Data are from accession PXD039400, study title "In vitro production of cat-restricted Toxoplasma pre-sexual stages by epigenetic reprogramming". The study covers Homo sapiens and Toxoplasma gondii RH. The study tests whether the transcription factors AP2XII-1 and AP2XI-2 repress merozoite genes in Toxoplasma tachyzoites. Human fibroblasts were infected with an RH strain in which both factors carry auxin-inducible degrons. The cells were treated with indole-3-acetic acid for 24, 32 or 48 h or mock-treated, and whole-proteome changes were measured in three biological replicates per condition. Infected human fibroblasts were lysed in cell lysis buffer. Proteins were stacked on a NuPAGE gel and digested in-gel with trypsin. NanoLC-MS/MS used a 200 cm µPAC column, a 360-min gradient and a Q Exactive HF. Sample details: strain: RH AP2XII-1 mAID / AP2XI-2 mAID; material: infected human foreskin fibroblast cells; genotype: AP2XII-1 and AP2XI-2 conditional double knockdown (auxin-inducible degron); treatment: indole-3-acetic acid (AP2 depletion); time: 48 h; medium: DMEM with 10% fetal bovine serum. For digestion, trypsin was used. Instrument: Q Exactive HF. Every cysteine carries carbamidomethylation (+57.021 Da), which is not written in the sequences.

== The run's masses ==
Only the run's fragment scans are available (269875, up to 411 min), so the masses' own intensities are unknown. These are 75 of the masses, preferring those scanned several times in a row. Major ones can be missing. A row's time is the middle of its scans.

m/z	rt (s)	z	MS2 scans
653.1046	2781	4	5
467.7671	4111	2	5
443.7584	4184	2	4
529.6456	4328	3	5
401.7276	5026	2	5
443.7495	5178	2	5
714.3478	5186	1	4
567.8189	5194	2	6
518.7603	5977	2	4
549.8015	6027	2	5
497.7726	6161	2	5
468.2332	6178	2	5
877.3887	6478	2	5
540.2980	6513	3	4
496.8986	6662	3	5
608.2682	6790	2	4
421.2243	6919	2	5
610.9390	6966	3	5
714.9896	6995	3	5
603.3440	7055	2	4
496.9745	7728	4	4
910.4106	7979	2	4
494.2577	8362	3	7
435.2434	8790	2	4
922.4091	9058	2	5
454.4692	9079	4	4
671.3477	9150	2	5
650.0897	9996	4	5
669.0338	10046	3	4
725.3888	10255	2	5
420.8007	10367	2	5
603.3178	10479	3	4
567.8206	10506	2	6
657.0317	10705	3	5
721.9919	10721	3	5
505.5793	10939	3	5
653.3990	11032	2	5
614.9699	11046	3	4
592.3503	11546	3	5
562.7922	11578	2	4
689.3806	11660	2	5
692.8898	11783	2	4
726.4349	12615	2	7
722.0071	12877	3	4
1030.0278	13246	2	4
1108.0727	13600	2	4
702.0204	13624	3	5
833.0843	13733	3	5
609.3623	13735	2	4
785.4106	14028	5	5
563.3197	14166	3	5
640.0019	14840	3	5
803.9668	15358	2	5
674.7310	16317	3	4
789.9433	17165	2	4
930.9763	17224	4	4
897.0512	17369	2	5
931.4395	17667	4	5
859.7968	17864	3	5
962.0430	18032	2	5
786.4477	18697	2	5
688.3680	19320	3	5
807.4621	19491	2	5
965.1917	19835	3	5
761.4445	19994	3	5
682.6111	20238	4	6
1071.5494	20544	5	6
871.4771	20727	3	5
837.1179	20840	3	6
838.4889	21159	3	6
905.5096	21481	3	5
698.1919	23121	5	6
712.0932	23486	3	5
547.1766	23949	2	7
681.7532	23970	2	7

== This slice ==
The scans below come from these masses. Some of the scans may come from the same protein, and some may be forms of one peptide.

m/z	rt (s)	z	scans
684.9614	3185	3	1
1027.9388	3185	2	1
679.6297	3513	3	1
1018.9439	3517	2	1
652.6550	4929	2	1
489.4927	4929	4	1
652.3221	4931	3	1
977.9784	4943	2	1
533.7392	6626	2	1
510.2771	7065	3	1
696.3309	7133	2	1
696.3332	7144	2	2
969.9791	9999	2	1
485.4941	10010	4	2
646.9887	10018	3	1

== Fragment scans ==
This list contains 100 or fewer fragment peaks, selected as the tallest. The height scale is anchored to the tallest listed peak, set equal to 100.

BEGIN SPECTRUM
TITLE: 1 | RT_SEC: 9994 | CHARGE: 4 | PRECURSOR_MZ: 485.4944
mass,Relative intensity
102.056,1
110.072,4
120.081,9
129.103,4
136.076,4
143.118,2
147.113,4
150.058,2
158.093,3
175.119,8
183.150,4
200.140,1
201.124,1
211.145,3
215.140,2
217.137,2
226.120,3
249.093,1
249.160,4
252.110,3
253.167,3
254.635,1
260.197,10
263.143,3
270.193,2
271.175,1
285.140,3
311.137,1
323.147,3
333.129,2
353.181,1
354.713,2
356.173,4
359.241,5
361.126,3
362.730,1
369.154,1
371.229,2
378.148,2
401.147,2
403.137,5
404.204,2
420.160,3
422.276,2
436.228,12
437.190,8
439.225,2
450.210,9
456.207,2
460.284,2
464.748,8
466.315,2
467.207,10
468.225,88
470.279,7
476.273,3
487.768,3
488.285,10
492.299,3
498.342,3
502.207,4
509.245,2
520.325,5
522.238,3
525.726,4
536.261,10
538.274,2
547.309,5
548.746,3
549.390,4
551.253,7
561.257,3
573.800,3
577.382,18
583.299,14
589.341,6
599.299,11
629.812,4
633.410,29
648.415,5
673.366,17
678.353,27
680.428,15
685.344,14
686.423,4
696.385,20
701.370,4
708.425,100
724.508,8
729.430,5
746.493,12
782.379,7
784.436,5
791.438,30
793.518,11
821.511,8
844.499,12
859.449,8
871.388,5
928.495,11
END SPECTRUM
Candidates, best first:
- NAHNVEQAFHIMASEIK	99%
Assigned peaks:
m/z 102.056: imm E
m/z 110.072: imm H
m/z 120.081: imm F
m/z 129.103: y(1)-18
m/z 147.113: y(1)
m/z 158.093: a(2)
m/z 260.197: y(2)
m/z 323.147: b(3)
m/z 371.229: y(3)-18
m/z 420.160: b(4)-17
m/z 437.190: b(4)
m/z 439.225: y(15)^4+
m/z 464.748: y(8)^2+
m/z 476.273: y(4)
m/z 536.261: b(5)
m/z 547.309: y(5)
m/z 573.800: y(10)^2+
m/z 678.353: y(6)
m/z 791.438: y(7)
m/z 928.495: y(8)

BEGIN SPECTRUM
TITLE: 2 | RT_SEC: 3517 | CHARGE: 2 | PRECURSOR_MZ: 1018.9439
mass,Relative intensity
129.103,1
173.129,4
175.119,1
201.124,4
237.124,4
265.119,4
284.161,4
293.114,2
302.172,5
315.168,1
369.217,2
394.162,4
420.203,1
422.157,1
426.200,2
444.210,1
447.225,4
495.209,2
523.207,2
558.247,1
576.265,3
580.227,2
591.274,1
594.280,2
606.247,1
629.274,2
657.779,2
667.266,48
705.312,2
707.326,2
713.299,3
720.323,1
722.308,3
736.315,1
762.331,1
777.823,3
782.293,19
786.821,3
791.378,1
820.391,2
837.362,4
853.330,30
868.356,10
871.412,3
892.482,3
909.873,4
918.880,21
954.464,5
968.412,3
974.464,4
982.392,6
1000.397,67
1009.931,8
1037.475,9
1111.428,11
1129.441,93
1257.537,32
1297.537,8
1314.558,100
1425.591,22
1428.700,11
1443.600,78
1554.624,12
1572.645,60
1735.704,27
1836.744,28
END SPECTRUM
Candidates, best first:
- TVTYEEGKEFADSCNMR	99%
Assigned peaks:
m/z 173.129: a(2)
m/z 175.119: y(1)
m/z 201.124: b(2)
m/z 237.124: int TY-28
m/z 265.119: int TY
m/z 284.161: b(3)-18
m/z 293.114: int YE
m/z 302.172: b(3)
m/z 315.168: int EGK
m/z 394.162: int TYE
m/z 420.203: y(3)
m/z 422.157: int YEE
m/z 444.210: int EEGK
m/z 447.225: b(4)-18
m/z 523.207: int TYEE
m/z 576.265: b(5)-18
m/z 594.280: b(5)
m/z 629.274: y(10)^2+
m/z 657.779: y(11)^2+
m/z 667.266: y(5)
m/z 705.312: b(6)-18
m/z 713.299: y(12)-18^2+
m/z 720.323: b(13)-18^2+
m/z 722.308: y(12)^2+
m/z 762.331: b(7)-18
m/z 777.823: y(13)-18^2+
m/z 782.293: y(6)
m/z 786.821: y(13)^2+
m/z 853.330: y(7)
m/z 868.356: y(14)^2+
m/z 909.873: y(15)-18^2+
m/z 918.880: y(15)^2+
m/z 968.412: y(16)^2+
m/z 982.392: y(8)-18
m/z 1000.397: y(8)
m/z 1009.931: precursor-18^2+
m/z 1037.475: b(9)
m/z 1111.428: y(9)-18
m/z 1129.441: y(9)
m/z 1257.537: y(10)
m/z 1297.537: y(11)-17
m/z 1314.558: y(11)
m/z 1425.591: y(12)-18
m/z 1443.600: y(12)
m/z 1554.624: y(13)-18
m/z 1572.645: y(13)
m/z 1735.704: y(14)
m/z 1836.744: y(15)

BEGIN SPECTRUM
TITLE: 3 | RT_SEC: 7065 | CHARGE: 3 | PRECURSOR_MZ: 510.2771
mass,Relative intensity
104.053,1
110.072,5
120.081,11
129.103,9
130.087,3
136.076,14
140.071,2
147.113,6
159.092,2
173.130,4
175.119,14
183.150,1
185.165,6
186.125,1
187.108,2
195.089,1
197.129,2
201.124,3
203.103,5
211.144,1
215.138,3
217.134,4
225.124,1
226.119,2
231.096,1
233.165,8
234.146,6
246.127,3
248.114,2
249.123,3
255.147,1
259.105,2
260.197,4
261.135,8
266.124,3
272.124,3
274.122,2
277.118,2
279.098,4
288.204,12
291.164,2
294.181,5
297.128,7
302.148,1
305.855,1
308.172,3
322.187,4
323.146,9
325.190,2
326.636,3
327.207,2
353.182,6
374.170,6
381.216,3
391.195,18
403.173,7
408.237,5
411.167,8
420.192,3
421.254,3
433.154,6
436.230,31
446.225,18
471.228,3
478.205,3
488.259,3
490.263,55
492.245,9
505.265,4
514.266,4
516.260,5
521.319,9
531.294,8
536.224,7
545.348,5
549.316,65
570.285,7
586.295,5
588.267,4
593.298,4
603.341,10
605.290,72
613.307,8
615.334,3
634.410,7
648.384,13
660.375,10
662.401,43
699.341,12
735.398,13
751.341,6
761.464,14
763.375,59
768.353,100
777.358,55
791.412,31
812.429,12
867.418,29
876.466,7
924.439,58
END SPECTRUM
Candidates, best first:
- GAHGIIIVYDVTDR	99%
Assigned peaks:
m/z 110.072: imm H
m/z 136.076: imm Y
m/z 173.130: int VT-28
m/z 175.119: y(1)
m/z 195.089: int HG
m/z 201.124: int VT
m/z 248.114: b(3)-18
m/z 266.124: b(3)
m/z 279.098: int YD
m/z 308.172: int HGI
m/z 323.146: b(4)
m/z 374.170: y(3)-17
m/z 391.195: y(3)
m/z 408.237: a(5)
m/z 421.254: int HGII
m/z 436.230: b(5)
m/z 490.263: y(4)
m/z 521.319: a(6)
m/z 531.294: b(6)-18
m/z 549.316: b(6)
m/z 588.267: y(5)-17
m/z 605.290: y(5)
m/z 662.401: b(7)
m/z 761.464: b(8)
m/z 768.353: y(6)
m/z 867.418: y(7)

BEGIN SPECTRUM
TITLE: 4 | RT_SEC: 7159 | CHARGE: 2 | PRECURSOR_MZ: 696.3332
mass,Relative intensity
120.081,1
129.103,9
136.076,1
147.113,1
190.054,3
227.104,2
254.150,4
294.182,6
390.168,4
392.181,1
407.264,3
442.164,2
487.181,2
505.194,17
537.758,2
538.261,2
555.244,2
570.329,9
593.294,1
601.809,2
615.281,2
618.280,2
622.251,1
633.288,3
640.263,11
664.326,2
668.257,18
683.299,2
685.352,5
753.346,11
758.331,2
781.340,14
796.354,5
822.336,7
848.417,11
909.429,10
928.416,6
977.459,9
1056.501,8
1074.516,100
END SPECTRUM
Candidates, best first:
- [Acetyl]-M[Oxidation]KPEYDYLFK	99%
Assigned peaks:
m/z 120.081: imm F
m/z 129.103: y(1)-18
m/z 136.076: imm Y
m/z 147.113: y(1)
m/z 190.054: b(1)
m/z 227.104: int PE
m/z 254.150: b(2)-64
m/z 294.182: y(2)
m/z 390.168: int PEY
m/z 392.181: int DYL
m/z 407.264: y(3)
m/z 442.164: int YDY
m/z 505.194: int PEYD
m/z 537.758: y(8)^2+
m/z 538.261: y(8)^2+ isotope
m/z 555.244: int YDYL
m/z 570.329: y(4)
m/z 593.294: y(9)-17^2+
m/z 601.809: y(9)^2+
m/z 668.257: int PEYDY
m/z 685.352: y(5)
m/z 758.331: b(6)-64
m/z 781.340: int PEYDYL
m/z 822.336: b(6)
m/z 848.417: y(6)
m/z 977.459: y(7)
m/z 1056.501: y(8)-18
m/z 1074.516: y(8)

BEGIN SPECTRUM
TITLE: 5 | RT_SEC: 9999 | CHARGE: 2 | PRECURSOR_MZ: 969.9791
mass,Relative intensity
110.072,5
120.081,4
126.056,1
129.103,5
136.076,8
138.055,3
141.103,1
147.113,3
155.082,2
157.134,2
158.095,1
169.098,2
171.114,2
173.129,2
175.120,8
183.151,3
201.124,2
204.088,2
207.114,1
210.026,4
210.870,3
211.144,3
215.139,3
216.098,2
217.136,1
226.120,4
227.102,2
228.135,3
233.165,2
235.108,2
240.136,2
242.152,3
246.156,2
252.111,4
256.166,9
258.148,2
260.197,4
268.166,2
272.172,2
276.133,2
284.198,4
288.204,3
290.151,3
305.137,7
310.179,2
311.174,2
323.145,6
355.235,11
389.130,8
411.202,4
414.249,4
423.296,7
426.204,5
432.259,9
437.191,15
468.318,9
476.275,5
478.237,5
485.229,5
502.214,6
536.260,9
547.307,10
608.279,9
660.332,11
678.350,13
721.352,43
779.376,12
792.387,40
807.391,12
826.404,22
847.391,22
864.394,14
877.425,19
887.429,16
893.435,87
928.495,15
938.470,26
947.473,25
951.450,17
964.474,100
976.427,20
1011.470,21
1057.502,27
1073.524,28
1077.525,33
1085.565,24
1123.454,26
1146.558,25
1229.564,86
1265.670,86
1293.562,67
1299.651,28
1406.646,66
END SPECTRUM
The same neutral mass as scan 1, in a different charge state and at about the same time. Shared peaks include scan 1's b(4), b(5), y(1), y(2), y(4), y(5), y(6) and y(8).
Candidates, best first:
- NAHNVEQAFHIMASEIK	90%
Assigned peaks:
m/z 110.072: imm H
m/z 120.081: imm F
m/z 129.103: y(1)-18
m/z 147.113: y(1)
m/z 158.095: a(2)
m/z 260.197: y(2)
m/z 305.137: b(3)-18
m/z 323.145: b(3)
m/z 437.191: b(4)
m/z 476.275: y(4)
m/z 536.260: b(5)
m/z 547.307: y(5)
m/z 660.332: y(6)-18
m/z 678.350: y(6)
m/z 864.394: b(8)
m/z 877.425: y(15)^2+
m/z 928.495: y(8)
m/z 1011.470: b(9)

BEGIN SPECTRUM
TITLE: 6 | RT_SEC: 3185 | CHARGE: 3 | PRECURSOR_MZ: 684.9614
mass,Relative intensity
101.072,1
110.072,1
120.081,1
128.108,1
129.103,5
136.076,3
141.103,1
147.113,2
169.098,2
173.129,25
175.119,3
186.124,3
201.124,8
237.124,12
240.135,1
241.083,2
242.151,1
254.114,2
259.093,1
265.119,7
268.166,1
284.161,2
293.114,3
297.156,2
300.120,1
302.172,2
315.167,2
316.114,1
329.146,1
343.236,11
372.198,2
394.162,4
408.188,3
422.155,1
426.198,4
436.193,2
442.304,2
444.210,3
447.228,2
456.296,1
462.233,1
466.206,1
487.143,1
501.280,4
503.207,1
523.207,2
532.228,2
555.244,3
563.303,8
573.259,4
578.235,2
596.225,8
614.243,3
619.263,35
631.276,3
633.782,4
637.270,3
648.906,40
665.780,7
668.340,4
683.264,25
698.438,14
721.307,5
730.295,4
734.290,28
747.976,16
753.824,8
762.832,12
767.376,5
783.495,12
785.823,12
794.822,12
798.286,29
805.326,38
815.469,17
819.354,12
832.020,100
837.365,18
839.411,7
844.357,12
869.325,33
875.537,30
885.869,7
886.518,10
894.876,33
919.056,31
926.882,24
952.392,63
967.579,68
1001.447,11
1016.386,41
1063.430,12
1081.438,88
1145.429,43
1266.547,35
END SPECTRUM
Relative to scan 2, the neutral mass is about 15.99 Da heavier. The peaks in common include that scan's b(2), b(3) and y(1). Shifted by that mass: that scan's y(3) to 436.193, y(5) to 683.264, y(6) to 798.286, y(7) to 869.325, y(8) to 1016.386.
Candidates, best first:
- TVTYEEGKEFADSCNM[Oxidation]R	99%
Assigned peaks:
m/z 120.081: imm F
m/z 136.076: imm Y
m/z 173.129: a(2)
m/z 175.119: y(1)
m/z 201.124: b(2)
m/z 284.161: b(3)-18
m/z 297.156: int EGK-18
m/z 302.172: b(3)
m/z 315.167: int EGK
m/z 316.114: int EEG
m/z 372.198: y(3)-64
m/z 394.162: int TYE
m/z 422.155: int YEE
m/z 436.193: y(3)
m/z 444.210: int EEGK
m/z 447.228: b(4)-18
m/z 462.233: int GKEF
m/z 523.207: int TYEE
m/z 532.228: y(4)-64
m/z 596.225: y(4)
m/z 619.263: y(5)-64
m/z 633.782: y(11)-64^2+
m/z 637.270: y(10)^2+
m/z 665.780: y(11)^2+
m/z 683.264: y(5)
m/z 721.307: y(12)-18^2+
m/z 730.295: y(12)^2+
m/z 734.290: y(6)-64
m/z 785.823: y(13)-18^2+
m/z 794.822: y(13)^2+
m/z 798.286: y(6)
m/z 805.326: y(7)-64
m/z 869.325: y(7)
m/z 894.876: y(15)-64^2+
m/z 926.882: y(15)^2+
m/z 952.392: y(8)-64
m/z 1016.386: y(8)
m/z 1081.438: y(9)-64
m/z 1145.429: y(9)
m/z 1266.547: y(11)-64

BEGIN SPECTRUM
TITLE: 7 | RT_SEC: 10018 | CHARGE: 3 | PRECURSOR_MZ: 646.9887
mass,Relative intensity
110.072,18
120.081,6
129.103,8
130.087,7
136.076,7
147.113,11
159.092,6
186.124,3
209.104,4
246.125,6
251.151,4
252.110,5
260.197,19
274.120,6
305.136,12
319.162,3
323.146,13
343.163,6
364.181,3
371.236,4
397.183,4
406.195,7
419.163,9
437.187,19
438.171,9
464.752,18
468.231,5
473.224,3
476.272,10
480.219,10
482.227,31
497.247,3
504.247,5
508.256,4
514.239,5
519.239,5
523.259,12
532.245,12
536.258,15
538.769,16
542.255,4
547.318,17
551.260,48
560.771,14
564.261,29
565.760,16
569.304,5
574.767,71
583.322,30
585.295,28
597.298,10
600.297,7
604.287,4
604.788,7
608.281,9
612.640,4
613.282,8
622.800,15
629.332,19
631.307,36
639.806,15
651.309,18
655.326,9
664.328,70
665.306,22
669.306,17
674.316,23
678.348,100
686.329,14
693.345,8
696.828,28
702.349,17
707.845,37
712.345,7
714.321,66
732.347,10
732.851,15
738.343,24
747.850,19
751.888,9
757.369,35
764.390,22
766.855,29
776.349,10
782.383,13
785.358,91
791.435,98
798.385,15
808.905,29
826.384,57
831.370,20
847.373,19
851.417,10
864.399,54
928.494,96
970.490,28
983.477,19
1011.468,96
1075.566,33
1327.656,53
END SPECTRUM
Same neutral mass as scan 5, in a different charge state and at about the same time. Recurring here: that scan's b(5), b(8), b(9), y(1), y(2), y(4), y(6) and y(8).
Candidates, best first:
- NAHNVEQAFHIMASEIK	99%
Assigned peaks:
m/z 110.072: imm H
m/z 120.081: imm F
m/z 129.103: y(1)-18
m/z 130.087: y(1)-17
m/z 147.113: y(1)
m/z 251.151: int HI
m/z 252.110: int HN
m/z 260.197: y(2)
m/z 305.136: b(3)-18
m/z 323.146: b(3)
m/z 343.163: int NVE
m/z 397.183: b(7)^2+
m/z 419.163: int MASE
m/z 437.187: b(4)
m/z 464.752: y(8)^2+
m/z 476.272: y(4)
m/z 480.219: int HNVE
m/z 536.258: b(5)
m/z 565.760: b(10)-18^2+
m/z 574.767: b(10)^2+
m/z 585.295: y(15)^3+
m/z 622.800: b(11)-17^2+
m/z 631.307: b(11)^2+
m/z 665.306: b(6)
m/z 678.348: y(6)
m/z 693.345: y(12)-18^2+
m/z 696.828: b(12)^2+
m/z 702.349: y(12)^2+
m/z 732.347: b(13)^2+
m/z 732.851: b(13)^2+ isotope
m/z 751.888: y(13)^2+
m/z 766.855: b(14)-18^2+
m/z 791.435: y(7)
m/z 808.905: y(14)^2+
m/z 831.370: b(15)-18^2+
m/z 847.373: b(8)-17
m/z 864.399: b(8)
m/z 928.494: y(8)
m/z 983.477: a(9)
m/z 1011.468: b(9)
m/z 1075.566: y(9)
Looks chimeric with: AHDGGIYAISWSPDSTHLLSASGDK, 4+, precursor 647.06. Ions: b(2) 209.104, y(3) 319.162, y(4) 406.195, b(5) 438.171, b(6) 551.260, y(6) 564.261, b(7) 714.321, b(8) 785.358, y(13) 1327.656

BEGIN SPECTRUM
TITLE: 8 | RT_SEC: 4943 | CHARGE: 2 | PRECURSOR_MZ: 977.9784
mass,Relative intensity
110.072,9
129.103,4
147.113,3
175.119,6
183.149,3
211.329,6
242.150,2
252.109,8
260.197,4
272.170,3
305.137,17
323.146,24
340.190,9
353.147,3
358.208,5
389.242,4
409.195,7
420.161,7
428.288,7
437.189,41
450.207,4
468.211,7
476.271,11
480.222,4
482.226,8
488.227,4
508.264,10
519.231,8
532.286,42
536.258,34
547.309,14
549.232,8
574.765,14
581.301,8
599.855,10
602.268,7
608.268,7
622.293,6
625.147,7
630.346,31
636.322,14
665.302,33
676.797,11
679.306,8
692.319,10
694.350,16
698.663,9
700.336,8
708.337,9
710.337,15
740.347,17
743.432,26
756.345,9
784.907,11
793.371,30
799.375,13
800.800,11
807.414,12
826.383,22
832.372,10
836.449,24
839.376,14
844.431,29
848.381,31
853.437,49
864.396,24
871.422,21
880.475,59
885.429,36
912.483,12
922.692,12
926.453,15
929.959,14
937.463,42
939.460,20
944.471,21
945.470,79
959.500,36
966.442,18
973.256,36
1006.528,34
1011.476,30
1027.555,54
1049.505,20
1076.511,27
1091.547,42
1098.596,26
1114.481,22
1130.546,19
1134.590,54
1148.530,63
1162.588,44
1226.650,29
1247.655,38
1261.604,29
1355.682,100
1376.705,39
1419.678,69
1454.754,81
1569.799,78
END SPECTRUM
Compared with scan 1, this peptide measures about 15.99 Da heavier. The peaks in common include scan 1's b(3), b(4), b(5), y(1), y(2), y(4) and y(5). Shifted by that mass: scan 1's y(6) to 694.350, y(7) to 807.414, y(8) to 944.471.
Candidates, best first:
- NAHNVEQAFHIM[Oxidation]ASEIK	99%
Assigned peaks:
m/z 110.072: imm H
m/z 129.103: y(1)-18
m/z 147.113: y(1)
m/z 260.197: y(2)
m/z 305.137: b(3)-18
m/z 323.146: b(3)
m/z 389.242: y(3)
m/z 409.195: a(4)
m/z 420.161: b(4)-17
m/z 437.189: b(4)
m/z 476.271: y(4)
m/z 480.222: int HNVE
m/z 508.264: a(5)
m/z 519.231: b(5)-17
m/z 536.258: b(5)
m/z 547.309: y(5)
m/z 574.765: b(10)^2+
m/z 622.293: b(11)-18^2+
m/z 630.346: y(6)-64
m/z 665.302: b(6)
m/z 694.350: y(6)
m/z 710.337: y(12)^2+
m/z 740.347: b(13)^2+
m/z 743.432: y(7)-64
m/z 793.371: b(7)
m/z 807.414: y(7)
m/z 839.376: b(15)-18^2+
m/z 848.381: b(15)^2+
m/z 853.437: y(15)-64^2+
m/z 864.396: b(8)
m/z 885.429: y(15)^2+
m/z 944.471: y(8)
m/z 1011.476: b(9)
m/z 1027.555: y(9)-64
m/z 1091.547: y(9)
m/z 1098.596: y(10)-64
m/z 1148.530: b(10)
m/z 1162.588: y(10)
m/z 1226.650: y(11)-64
m/z 1261.604: b(11)
m/z 1419.678: y(12)
m/z 1454.754: y(13)-64

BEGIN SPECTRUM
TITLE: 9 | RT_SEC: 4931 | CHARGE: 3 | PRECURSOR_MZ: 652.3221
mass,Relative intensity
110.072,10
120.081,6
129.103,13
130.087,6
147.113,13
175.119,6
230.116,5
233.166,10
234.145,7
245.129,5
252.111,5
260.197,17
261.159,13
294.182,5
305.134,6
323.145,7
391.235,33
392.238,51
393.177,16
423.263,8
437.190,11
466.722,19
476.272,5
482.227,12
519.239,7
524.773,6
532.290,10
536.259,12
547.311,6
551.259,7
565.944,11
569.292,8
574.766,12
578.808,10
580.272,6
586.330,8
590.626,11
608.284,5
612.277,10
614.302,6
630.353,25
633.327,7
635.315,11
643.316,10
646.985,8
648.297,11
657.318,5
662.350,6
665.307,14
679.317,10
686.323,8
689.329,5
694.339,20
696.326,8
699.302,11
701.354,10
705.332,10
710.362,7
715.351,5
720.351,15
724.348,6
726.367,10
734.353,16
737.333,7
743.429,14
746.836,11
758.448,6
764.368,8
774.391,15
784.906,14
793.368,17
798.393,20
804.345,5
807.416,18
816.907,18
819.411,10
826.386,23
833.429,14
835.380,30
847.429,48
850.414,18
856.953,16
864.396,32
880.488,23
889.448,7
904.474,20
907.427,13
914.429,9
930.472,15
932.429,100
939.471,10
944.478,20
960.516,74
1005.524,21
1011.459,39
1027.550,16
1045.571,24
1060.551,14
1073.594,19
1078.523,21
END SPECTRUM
Same neutral mass as scan 8, at another charge and at about the same time. Recurring here: scan 8's b(9), b(10)^2+, y(1), y(2), y(4), y(5), y(6) and y(8).
Candidates, best first:
- NAHNVEQAFHIM[Oxidation]ASEIK	99%
Assigned peaks:
m/z 110.072: imm H
m/z 120.081: imm F
m/z 129.103: y(1)-18
m/z 130.087: y(1)-17
m/z 147.113: y(1)
m/z 260.197: y(2)
m/z 305.134: b(3)-18
m/z 323.145: b(3)
m/z 437.190: b(4)
m/z 476.272: y(4)
m/z 519.239: b(5)-17
m/z 536.259: b(5)
m/z 547.311: y(5)
m/z 574.766: b(10)^2+
m/z 590.626: y(15)^3+
m/z 665.307: b(6)
m/z 694.339: y(6)
m/z 701.354: y(12)-18^2+
m/z 743.429: y(7)-64
m/z 784.906: y(14)-64^2+
m/z 793.368: b(7)
m/z 816.907: y(14)^2+
m/z 864.396: b(8)
m/z 880.488: y(8)-64
m/z 944.478: y(8)
m/z 1011.459: b(9)

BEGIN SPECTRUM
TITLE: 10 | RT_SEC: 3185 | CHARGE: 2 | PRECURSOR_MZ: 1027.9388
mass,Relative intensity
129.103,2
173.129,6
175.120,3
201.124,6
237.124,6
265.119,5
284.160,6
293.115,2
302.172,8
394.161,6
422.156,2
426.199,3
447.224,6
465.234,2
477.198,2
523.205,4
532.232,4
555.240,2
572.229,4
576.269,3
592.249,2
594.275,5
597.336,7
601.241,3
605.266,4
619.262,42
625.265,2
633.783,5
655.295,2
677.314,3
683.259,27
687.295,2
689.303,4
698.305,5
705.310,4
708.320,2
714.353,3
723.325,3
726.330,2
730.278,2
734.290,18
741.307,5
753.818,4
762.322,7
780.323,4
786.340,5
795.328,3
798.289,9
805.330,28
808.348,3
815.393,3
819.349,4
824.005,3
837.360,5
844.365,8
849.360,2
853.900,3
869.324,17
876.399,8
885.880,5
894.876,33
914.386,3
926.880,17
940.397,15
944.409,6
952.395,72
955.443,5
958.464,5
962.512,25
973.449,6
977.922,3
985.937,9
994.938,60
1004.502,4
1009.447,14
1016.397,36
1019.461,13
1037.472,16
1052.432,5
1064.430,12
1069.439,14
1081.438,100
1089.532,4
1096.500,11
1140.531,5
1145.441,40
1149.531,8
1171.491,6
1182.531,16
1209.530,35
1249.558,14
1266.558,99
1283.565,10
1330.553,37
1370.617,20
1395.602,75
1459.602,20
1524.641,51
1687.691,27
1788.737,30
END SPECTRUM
Candidates, best first:
- TVTYEEGKEFADSCNM[Oxidation]R as its M+2 isotope	99%
Assigned peaks:
m/z 173.129: a(2)
m/z 175.120: y(1)
m/z 201.124: b(2)
m/z 284.160: b(3)-18
m/z 302.172: b(3)
m/z 394.161: int TYE
m/z 422.156: int YEE
m/z 447.224: b(4)-18
m/z 465.234: b(4)
m/z 523.205: int TYEE
m/z 532.232: y(4)-64
m/z 576.269: b(5)-18
m/z 594.275: b(5)
m/z 619.262: y(5)-64
m/z 683.259: y(5)
m/z 705.310: b(6)-18
m/z 723.325: b(6)
m/z 734.290: y(6)-64
m/z 762.322: b(7)-18
m/z 798.289: y(6)
m/z 805.330: y(7)-64
m/z 869.324: y(7)
m/z 894.876: y(15)-64^2+
m/z 926.880: y(15)^2+
m/z 952.395: y(8)-64
m/z 994.938: precursor-64^2+
m/z 1016.397: y(8)
m/z 1019.461: b(9)-18
m/z 1037.472: b(9)
m/z 1081.438: y(9)-64
m/z 1145.441: y(9)
m/z 1209.530: y(10)-64
m/z 1266.558: y(11)-64
m/z 1330.553: y(11)
m/z 1370.617: b(12)
m/z 1395.602: y(12)-64
m/z 1459.602: y(12)
m/z 1524.641: y(13)-64

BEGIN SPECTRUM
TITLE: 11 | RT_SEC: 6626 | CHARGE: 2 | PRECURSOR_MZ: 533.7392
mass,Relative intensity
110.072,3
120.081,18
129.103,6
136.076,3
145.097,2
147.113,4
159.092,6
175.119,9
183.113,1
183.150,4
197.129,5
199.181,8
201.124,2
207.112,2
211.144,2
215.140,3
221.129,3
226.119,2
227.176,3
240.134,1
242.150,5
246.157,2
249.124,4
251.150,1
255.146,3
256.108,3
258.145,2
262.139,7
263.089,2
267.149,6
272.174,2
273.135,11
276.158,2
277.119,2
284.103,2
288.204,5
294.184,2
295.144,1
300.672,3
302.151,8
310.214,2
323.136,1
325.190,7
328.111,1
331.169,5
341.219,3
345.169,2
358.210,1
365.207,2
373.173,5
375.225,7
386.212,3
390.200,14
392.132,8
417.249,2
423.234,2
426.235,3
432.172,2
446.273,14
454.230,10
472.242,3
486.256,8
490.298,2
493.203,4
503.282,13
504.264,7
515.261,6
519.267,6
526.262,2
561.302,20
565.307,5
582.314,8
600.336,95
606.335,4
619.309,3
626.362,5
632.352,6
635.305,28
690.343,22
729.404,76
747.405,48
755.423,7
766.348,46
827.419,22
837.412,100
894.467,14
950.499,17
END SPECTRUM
Candidates, best first:
- NWMMEIDK	99%
Assigned peaks:
m/z 129.103: y(1)-18
m/z 147.113: y(1)
m/z 159.092: imm W
m/z 262.139: y(2)
m/z 273.135: a(2)
m/z 284.103: b(2)-17
m/z 375.225: y(3)
m/z 432.172: b(3)
m/z 486.256: y(4)-18
m/z 504.264: y(4)
m/z 635.305: y(5)
m/z 766.348: y(6)
Looks chimeric with: LLFEDSIAR, 2+, precursor 532.30. Ions: y(1) 175.119, b(2) 227.176, y(2) 246.157, y(4) 446.273, y(5) 561.302, y(6) 690.343, y(7) 837.412, y(8) 950.499

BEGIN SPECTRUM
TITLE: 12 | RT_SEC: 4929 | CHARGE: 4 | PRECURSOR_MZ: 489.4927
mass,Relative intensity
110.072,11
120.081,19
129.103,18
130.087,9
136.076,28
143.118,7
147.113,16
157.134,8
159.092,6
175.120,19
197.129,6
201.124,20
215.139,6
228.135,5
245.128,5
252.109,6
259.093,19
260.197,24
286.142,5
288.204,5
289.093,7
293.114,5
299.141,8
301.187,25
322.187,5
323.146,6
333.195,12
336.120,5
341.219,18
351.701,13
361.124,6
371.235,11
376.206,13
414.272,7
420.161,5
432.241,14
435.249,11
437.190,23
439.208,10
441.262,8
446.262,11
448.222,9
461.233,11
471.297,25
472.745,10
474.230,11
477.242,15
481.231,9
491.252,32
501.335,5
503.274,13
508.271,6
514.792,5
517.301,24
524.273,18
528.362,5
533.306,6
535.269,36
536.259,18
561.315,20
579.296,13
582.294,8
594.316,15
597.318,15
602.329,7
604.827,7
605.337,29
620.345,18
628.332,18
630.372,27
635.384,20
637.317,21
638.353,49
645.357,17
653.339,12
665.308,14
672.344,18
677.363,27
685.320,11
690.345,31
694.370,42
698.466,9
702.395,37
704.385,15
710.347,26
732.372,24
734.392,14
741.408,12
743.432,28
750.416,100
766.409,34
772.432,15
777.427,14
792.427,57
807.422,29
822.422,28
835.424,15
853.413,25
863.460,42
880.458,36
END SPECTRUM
Same neutral mass as scan 8, at another charge and at about the same time. Shared peaks include scan 8's b(3), b(4), b(5), b(6), y(1), y(2), y(7) and y(12)^2+.
Candidates, best first:
- NAHNVEQAFHIM[Oxidation]ASEIK	90%
Assigned peaks:
m/z 110.072: imm H
m/z 120.081: imm F
m/z 129.103: y(1)-18
m/z 130.087: y(1)-17
m/z 147.113: y(1)
m/z 260.197: y(2)
m/z 323.146: b(3)
m/z 371.235: y(3)-18
m/z 420.161: b(4)-17
m/z 437.190: b(4)
m/z 472.745: y(8)^2+
m/z 536.259: b(5)
m/z 637.317: y(11)-17^2+
m/z 665.308: b(6)
m/z 710.347: y(12)^2+
m/z 743.432: y(7)-64
m/z 807.422: y(7)

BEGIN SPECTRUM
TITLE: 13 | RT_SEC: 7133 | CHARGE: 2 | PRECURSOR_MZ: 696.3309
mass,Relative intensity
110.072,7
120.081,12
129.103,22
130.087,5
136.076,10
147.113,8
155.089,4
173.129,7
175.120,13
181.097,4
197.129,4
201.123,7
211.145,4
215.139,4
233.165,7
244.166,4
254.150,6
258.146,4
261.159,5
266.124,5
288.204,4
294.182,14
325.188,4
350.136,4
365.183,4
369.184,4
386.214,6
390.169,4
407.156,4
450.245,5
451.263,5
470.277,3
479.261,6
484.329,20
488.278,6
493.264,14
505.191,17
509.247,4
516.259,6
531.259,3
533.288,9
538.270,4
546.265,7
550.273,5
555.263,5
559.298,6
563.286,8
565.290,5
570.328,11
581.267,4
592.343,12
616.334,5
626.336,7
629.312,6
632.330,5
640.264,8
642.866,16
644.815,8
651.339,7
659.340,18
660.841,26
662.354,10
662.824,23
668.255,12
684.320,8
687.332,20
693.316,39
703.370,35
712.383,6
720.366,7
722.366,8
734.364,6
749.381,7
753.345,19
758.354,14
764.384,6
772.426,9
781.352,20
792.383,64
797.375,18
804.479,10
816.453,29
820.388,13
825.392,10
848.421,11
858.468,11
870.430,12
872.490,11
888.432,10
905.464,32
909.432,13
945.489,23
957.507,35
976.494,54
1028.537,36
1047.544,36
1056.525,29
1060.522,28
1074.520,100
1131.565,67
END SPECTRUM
Same precursor as scan 4 and at about the same time. The peaks in common include that scan's y(1), y(2), y(4), y(6) and y(8).
Candidates, best first:
- [Acetyl]-M[Oxidation]KPEYDYLFK	95%
Assigned peaks:
m/z 120.081: imm F
m/z 129.103: y(1)-18
m/z 130.087: y(1)-17
m/z 136.076: imm Y
m/z 147.113: y(1)
m/z 254.150: b(2)-64
m/z 294.182: y(2)
m/z 570.328: y(4)
m/z 687.332: precursor-18^2+
m/z 848.421: y(6)
m/z 1074.520: y(8)

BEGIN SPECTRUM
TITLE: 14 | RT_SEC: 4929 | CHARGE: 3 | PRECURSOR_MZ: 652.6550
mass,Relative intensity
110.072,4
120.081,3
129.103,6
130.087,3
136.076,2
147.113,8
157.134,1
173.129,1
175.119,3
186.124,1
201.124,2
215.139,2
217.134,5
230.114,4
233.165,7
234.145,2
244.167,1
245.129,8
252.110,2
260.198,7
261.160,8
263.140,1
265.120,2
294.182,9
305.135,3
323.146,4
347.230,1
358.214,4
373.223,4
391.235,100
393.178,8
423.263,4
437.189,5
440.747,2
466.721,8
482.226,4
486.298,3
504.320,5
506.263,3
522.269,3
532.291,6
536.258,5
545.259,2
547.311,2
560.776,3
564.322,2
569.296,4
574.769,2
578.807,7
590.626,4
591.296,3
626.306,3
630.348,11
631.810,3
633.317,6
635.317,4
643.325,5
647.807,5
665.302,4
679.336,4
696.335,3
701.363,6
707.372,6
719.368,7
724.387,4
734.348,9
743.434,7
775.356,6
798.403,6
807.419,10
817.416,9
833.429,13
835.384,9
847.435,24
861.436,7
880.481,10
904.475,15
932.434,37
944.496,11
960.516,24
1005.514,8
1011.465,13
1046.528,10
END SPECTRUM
Candidates, best first:
- NAHNVEQAFHIM[Oxidation]ASEIK as its M+1 isotope	99%
Assigned peaks:
m/z 110.072: imm H
m/z 120.081: imm F
m/z 129.103: y(1)-18
m/z 130.087: y(1)-17
m/z 147.113: y(1)
m/z 260.198: y(2)
m/z 305.135: b(3)-18
m/z 323.146: b(3)
m/z 437.189: b(4)
m/z 536.258: b(5)
m/z 547.311: y(5)
m/z 574.769: b(10)^2+
m/z 590.626: y(15)^3+
m/z 630.348: y(6)-64
m/z 665.302: b(6)
m/z 743.434: y(7)-64
m/z 775.356: b(7)-18
m/z 807.419: y(7)
m/z 944.496: y(8)
m/z 1011.465: b(9)

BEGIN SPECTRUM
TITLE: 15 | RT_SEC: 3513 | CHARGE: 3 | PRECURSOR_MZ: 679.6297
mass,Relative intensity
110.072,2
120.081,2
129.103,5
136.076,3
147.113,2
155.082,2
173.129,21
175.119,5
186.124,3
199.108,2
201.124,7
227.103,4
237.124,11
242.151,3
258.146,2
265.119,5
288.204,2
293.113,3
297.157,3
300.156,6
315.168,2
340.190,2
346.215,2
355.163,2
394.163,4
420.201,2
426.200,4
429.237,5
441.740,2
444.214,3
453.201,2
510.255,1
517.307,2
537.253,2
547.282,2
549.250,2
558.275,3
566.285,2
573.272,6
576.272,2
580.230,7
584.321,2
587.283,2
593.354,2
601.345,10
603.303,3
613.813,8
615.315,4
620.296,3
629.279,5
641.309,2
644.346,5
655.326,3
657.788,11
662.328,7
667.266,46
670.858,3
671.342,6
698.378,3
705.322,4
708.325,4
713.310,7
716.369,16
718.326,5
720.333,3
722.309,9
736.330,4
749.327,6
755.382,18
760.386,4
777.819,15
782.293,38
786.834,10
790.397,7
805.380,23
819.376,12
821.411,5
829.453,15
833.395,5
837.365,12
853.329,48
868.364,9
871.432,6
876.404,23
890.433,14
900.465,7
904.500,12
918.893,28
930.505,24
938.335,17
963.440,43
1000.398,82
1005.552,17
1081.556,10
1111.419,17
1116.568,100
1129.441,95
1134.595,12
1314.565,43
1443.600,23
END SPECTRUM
Same neutral mass as scan 2, in a different charge state and at about the same time. The peaks in common include scan 2's y(10)^2+, y(11), y(11)^2+, y(12), y(12)^2+, y(13)^2+, y(14)^2+ and y(15)^2+.
Candidates, best first:
- TVTYEEGKEFADSCNMR	99%
Assigned peaks:
m/z 120.081: imm F
m/z 136.076: imm Y
m/z 173.129: a(2)
m/z 175.119: y(1)
m/z 186.124: int GK
m/z 201.124: b(2)
m/z 237.124: int TY-28
m/z 258.146: int KE
m/z 265.119: int TY
m/z 293.113: int YE
m/z 297.157: int EGK-18
m/z 315.168: int EGK
m/z 394.163: int TYE
m/z 420.201: y(3)
m/z 576.272: b(5)-18
m/z 580.230: y(4)
m/z 629.279: y(10)^2+
m/z 657.788: y(11)^2+
m/z 667.266: y(5)
m/z 705.322: b(6)-18
m/z 713.310: y(12)-18^2+
m/z 720.333: b(13)-18^2+
m/z 722.309: y(12)^2+
m/z 777.819: y(13)-18^2+
m/z 782.293: y(6)
m/z 786.834: y(13)^2+
m/z 853.329: y(7)
m/z 868.364: y(14)^2+
m/z 890.433: b(8)-18
m/z 918.893: y(15)^2+
m/z 1000.398: y(8)
m/z 1111.419: y(9)-18
m/z 1129.441: y(9)
m/z 1314.565: y(11)
m/z 1443.600: y(12)
Looks chimeric with: LQGETLDQQLGR, 2+, precursor 679.36. Ions: b(2) 242.151, y(5) 601.345, y(6) 716.369, y(7) 829.453, y(8) 930.505, y(10) 1116.568

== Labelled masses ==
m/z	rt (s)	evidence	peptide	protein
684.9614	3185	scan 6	TVTYEEGKEFADSCNM[Oxidation]R	RAS small GTpase, putative (A0A0F7V3L5)
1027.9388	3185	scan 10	TVTYEEGKEFADSCNM[Oxidation]R as its M+2 isotope	RAS small GTpase, putative (A0A0F7V3L5)
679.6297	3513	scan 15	TVTYEEGKEFADSCNMR	RAS small GTpase, putative (A0A0F7V3L5)
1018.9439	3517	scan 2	TVTYEEGKEFADSCNMR	RAS small GTpase, putative (A0A0F7V3L5)
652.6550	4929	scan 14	NAHNVEQAFHIM[Oxidation]ASEIK as its M+1 isotope	RAS small GTpase, putative (A0A0F7V3L5)
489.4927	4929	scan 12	NAHNVEQAFHIM[Oxidation]ASEIK	RAS small GTpase, putative (A0A0F7V3L5)
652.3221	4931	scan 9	NAHNVEQAFHIM[Oxidation]ASEIK	RAS small GTpase, putative (A0A0F7V3L5)
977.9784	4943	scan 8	NAHNVEQAFHIM[Oxidation]ASEIK	RAS small GTpase, putative (A0A0F7V3L5)
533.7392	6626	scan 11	NWMMEIDK	RAS small GTpase, putative (A0A0F7V3L5)
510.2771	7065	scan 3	GAHGIIIVYDVTDR	RAS small GTpase, putative (A0A0F7V3L5)
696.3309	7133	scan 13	[Acetyl]-M[Oxidation]KPEYDYLFK	RAS small GTpase, putative (A0A0F7V3L5)
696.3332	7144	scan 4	[Acetyl]-M[Oxidation]KPEYDYLFK	RAS small GTpase, putative (A0A0F7V3L5)
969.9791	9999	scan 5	NAHNVEQAFHIMASEIK	RAS small GTpase, putative (A0A0F7V3L5)
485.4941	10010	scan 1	NAHNVEQAFHIMASEIK	RAS small GTpase, putative (A0A0F7V3L5)
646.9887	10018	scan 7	NAHNVEQAFHIMASEIK	RAS small GTpase, putative (A0A0F7V3L5)

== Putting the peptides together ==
- Scans 1, 2, 3, 4, 5, 6, 7, 8, 9, 10, 11, 12, 13, 14 and 15: 5 peptides of RAS small GTpase, putative (BN1205_031110, A0A0F7V3L5, Toxoplasma gondii). These scans cover residues 1-10, 80-93, 101-108, 130-146 and 154-170 of its 202 residues.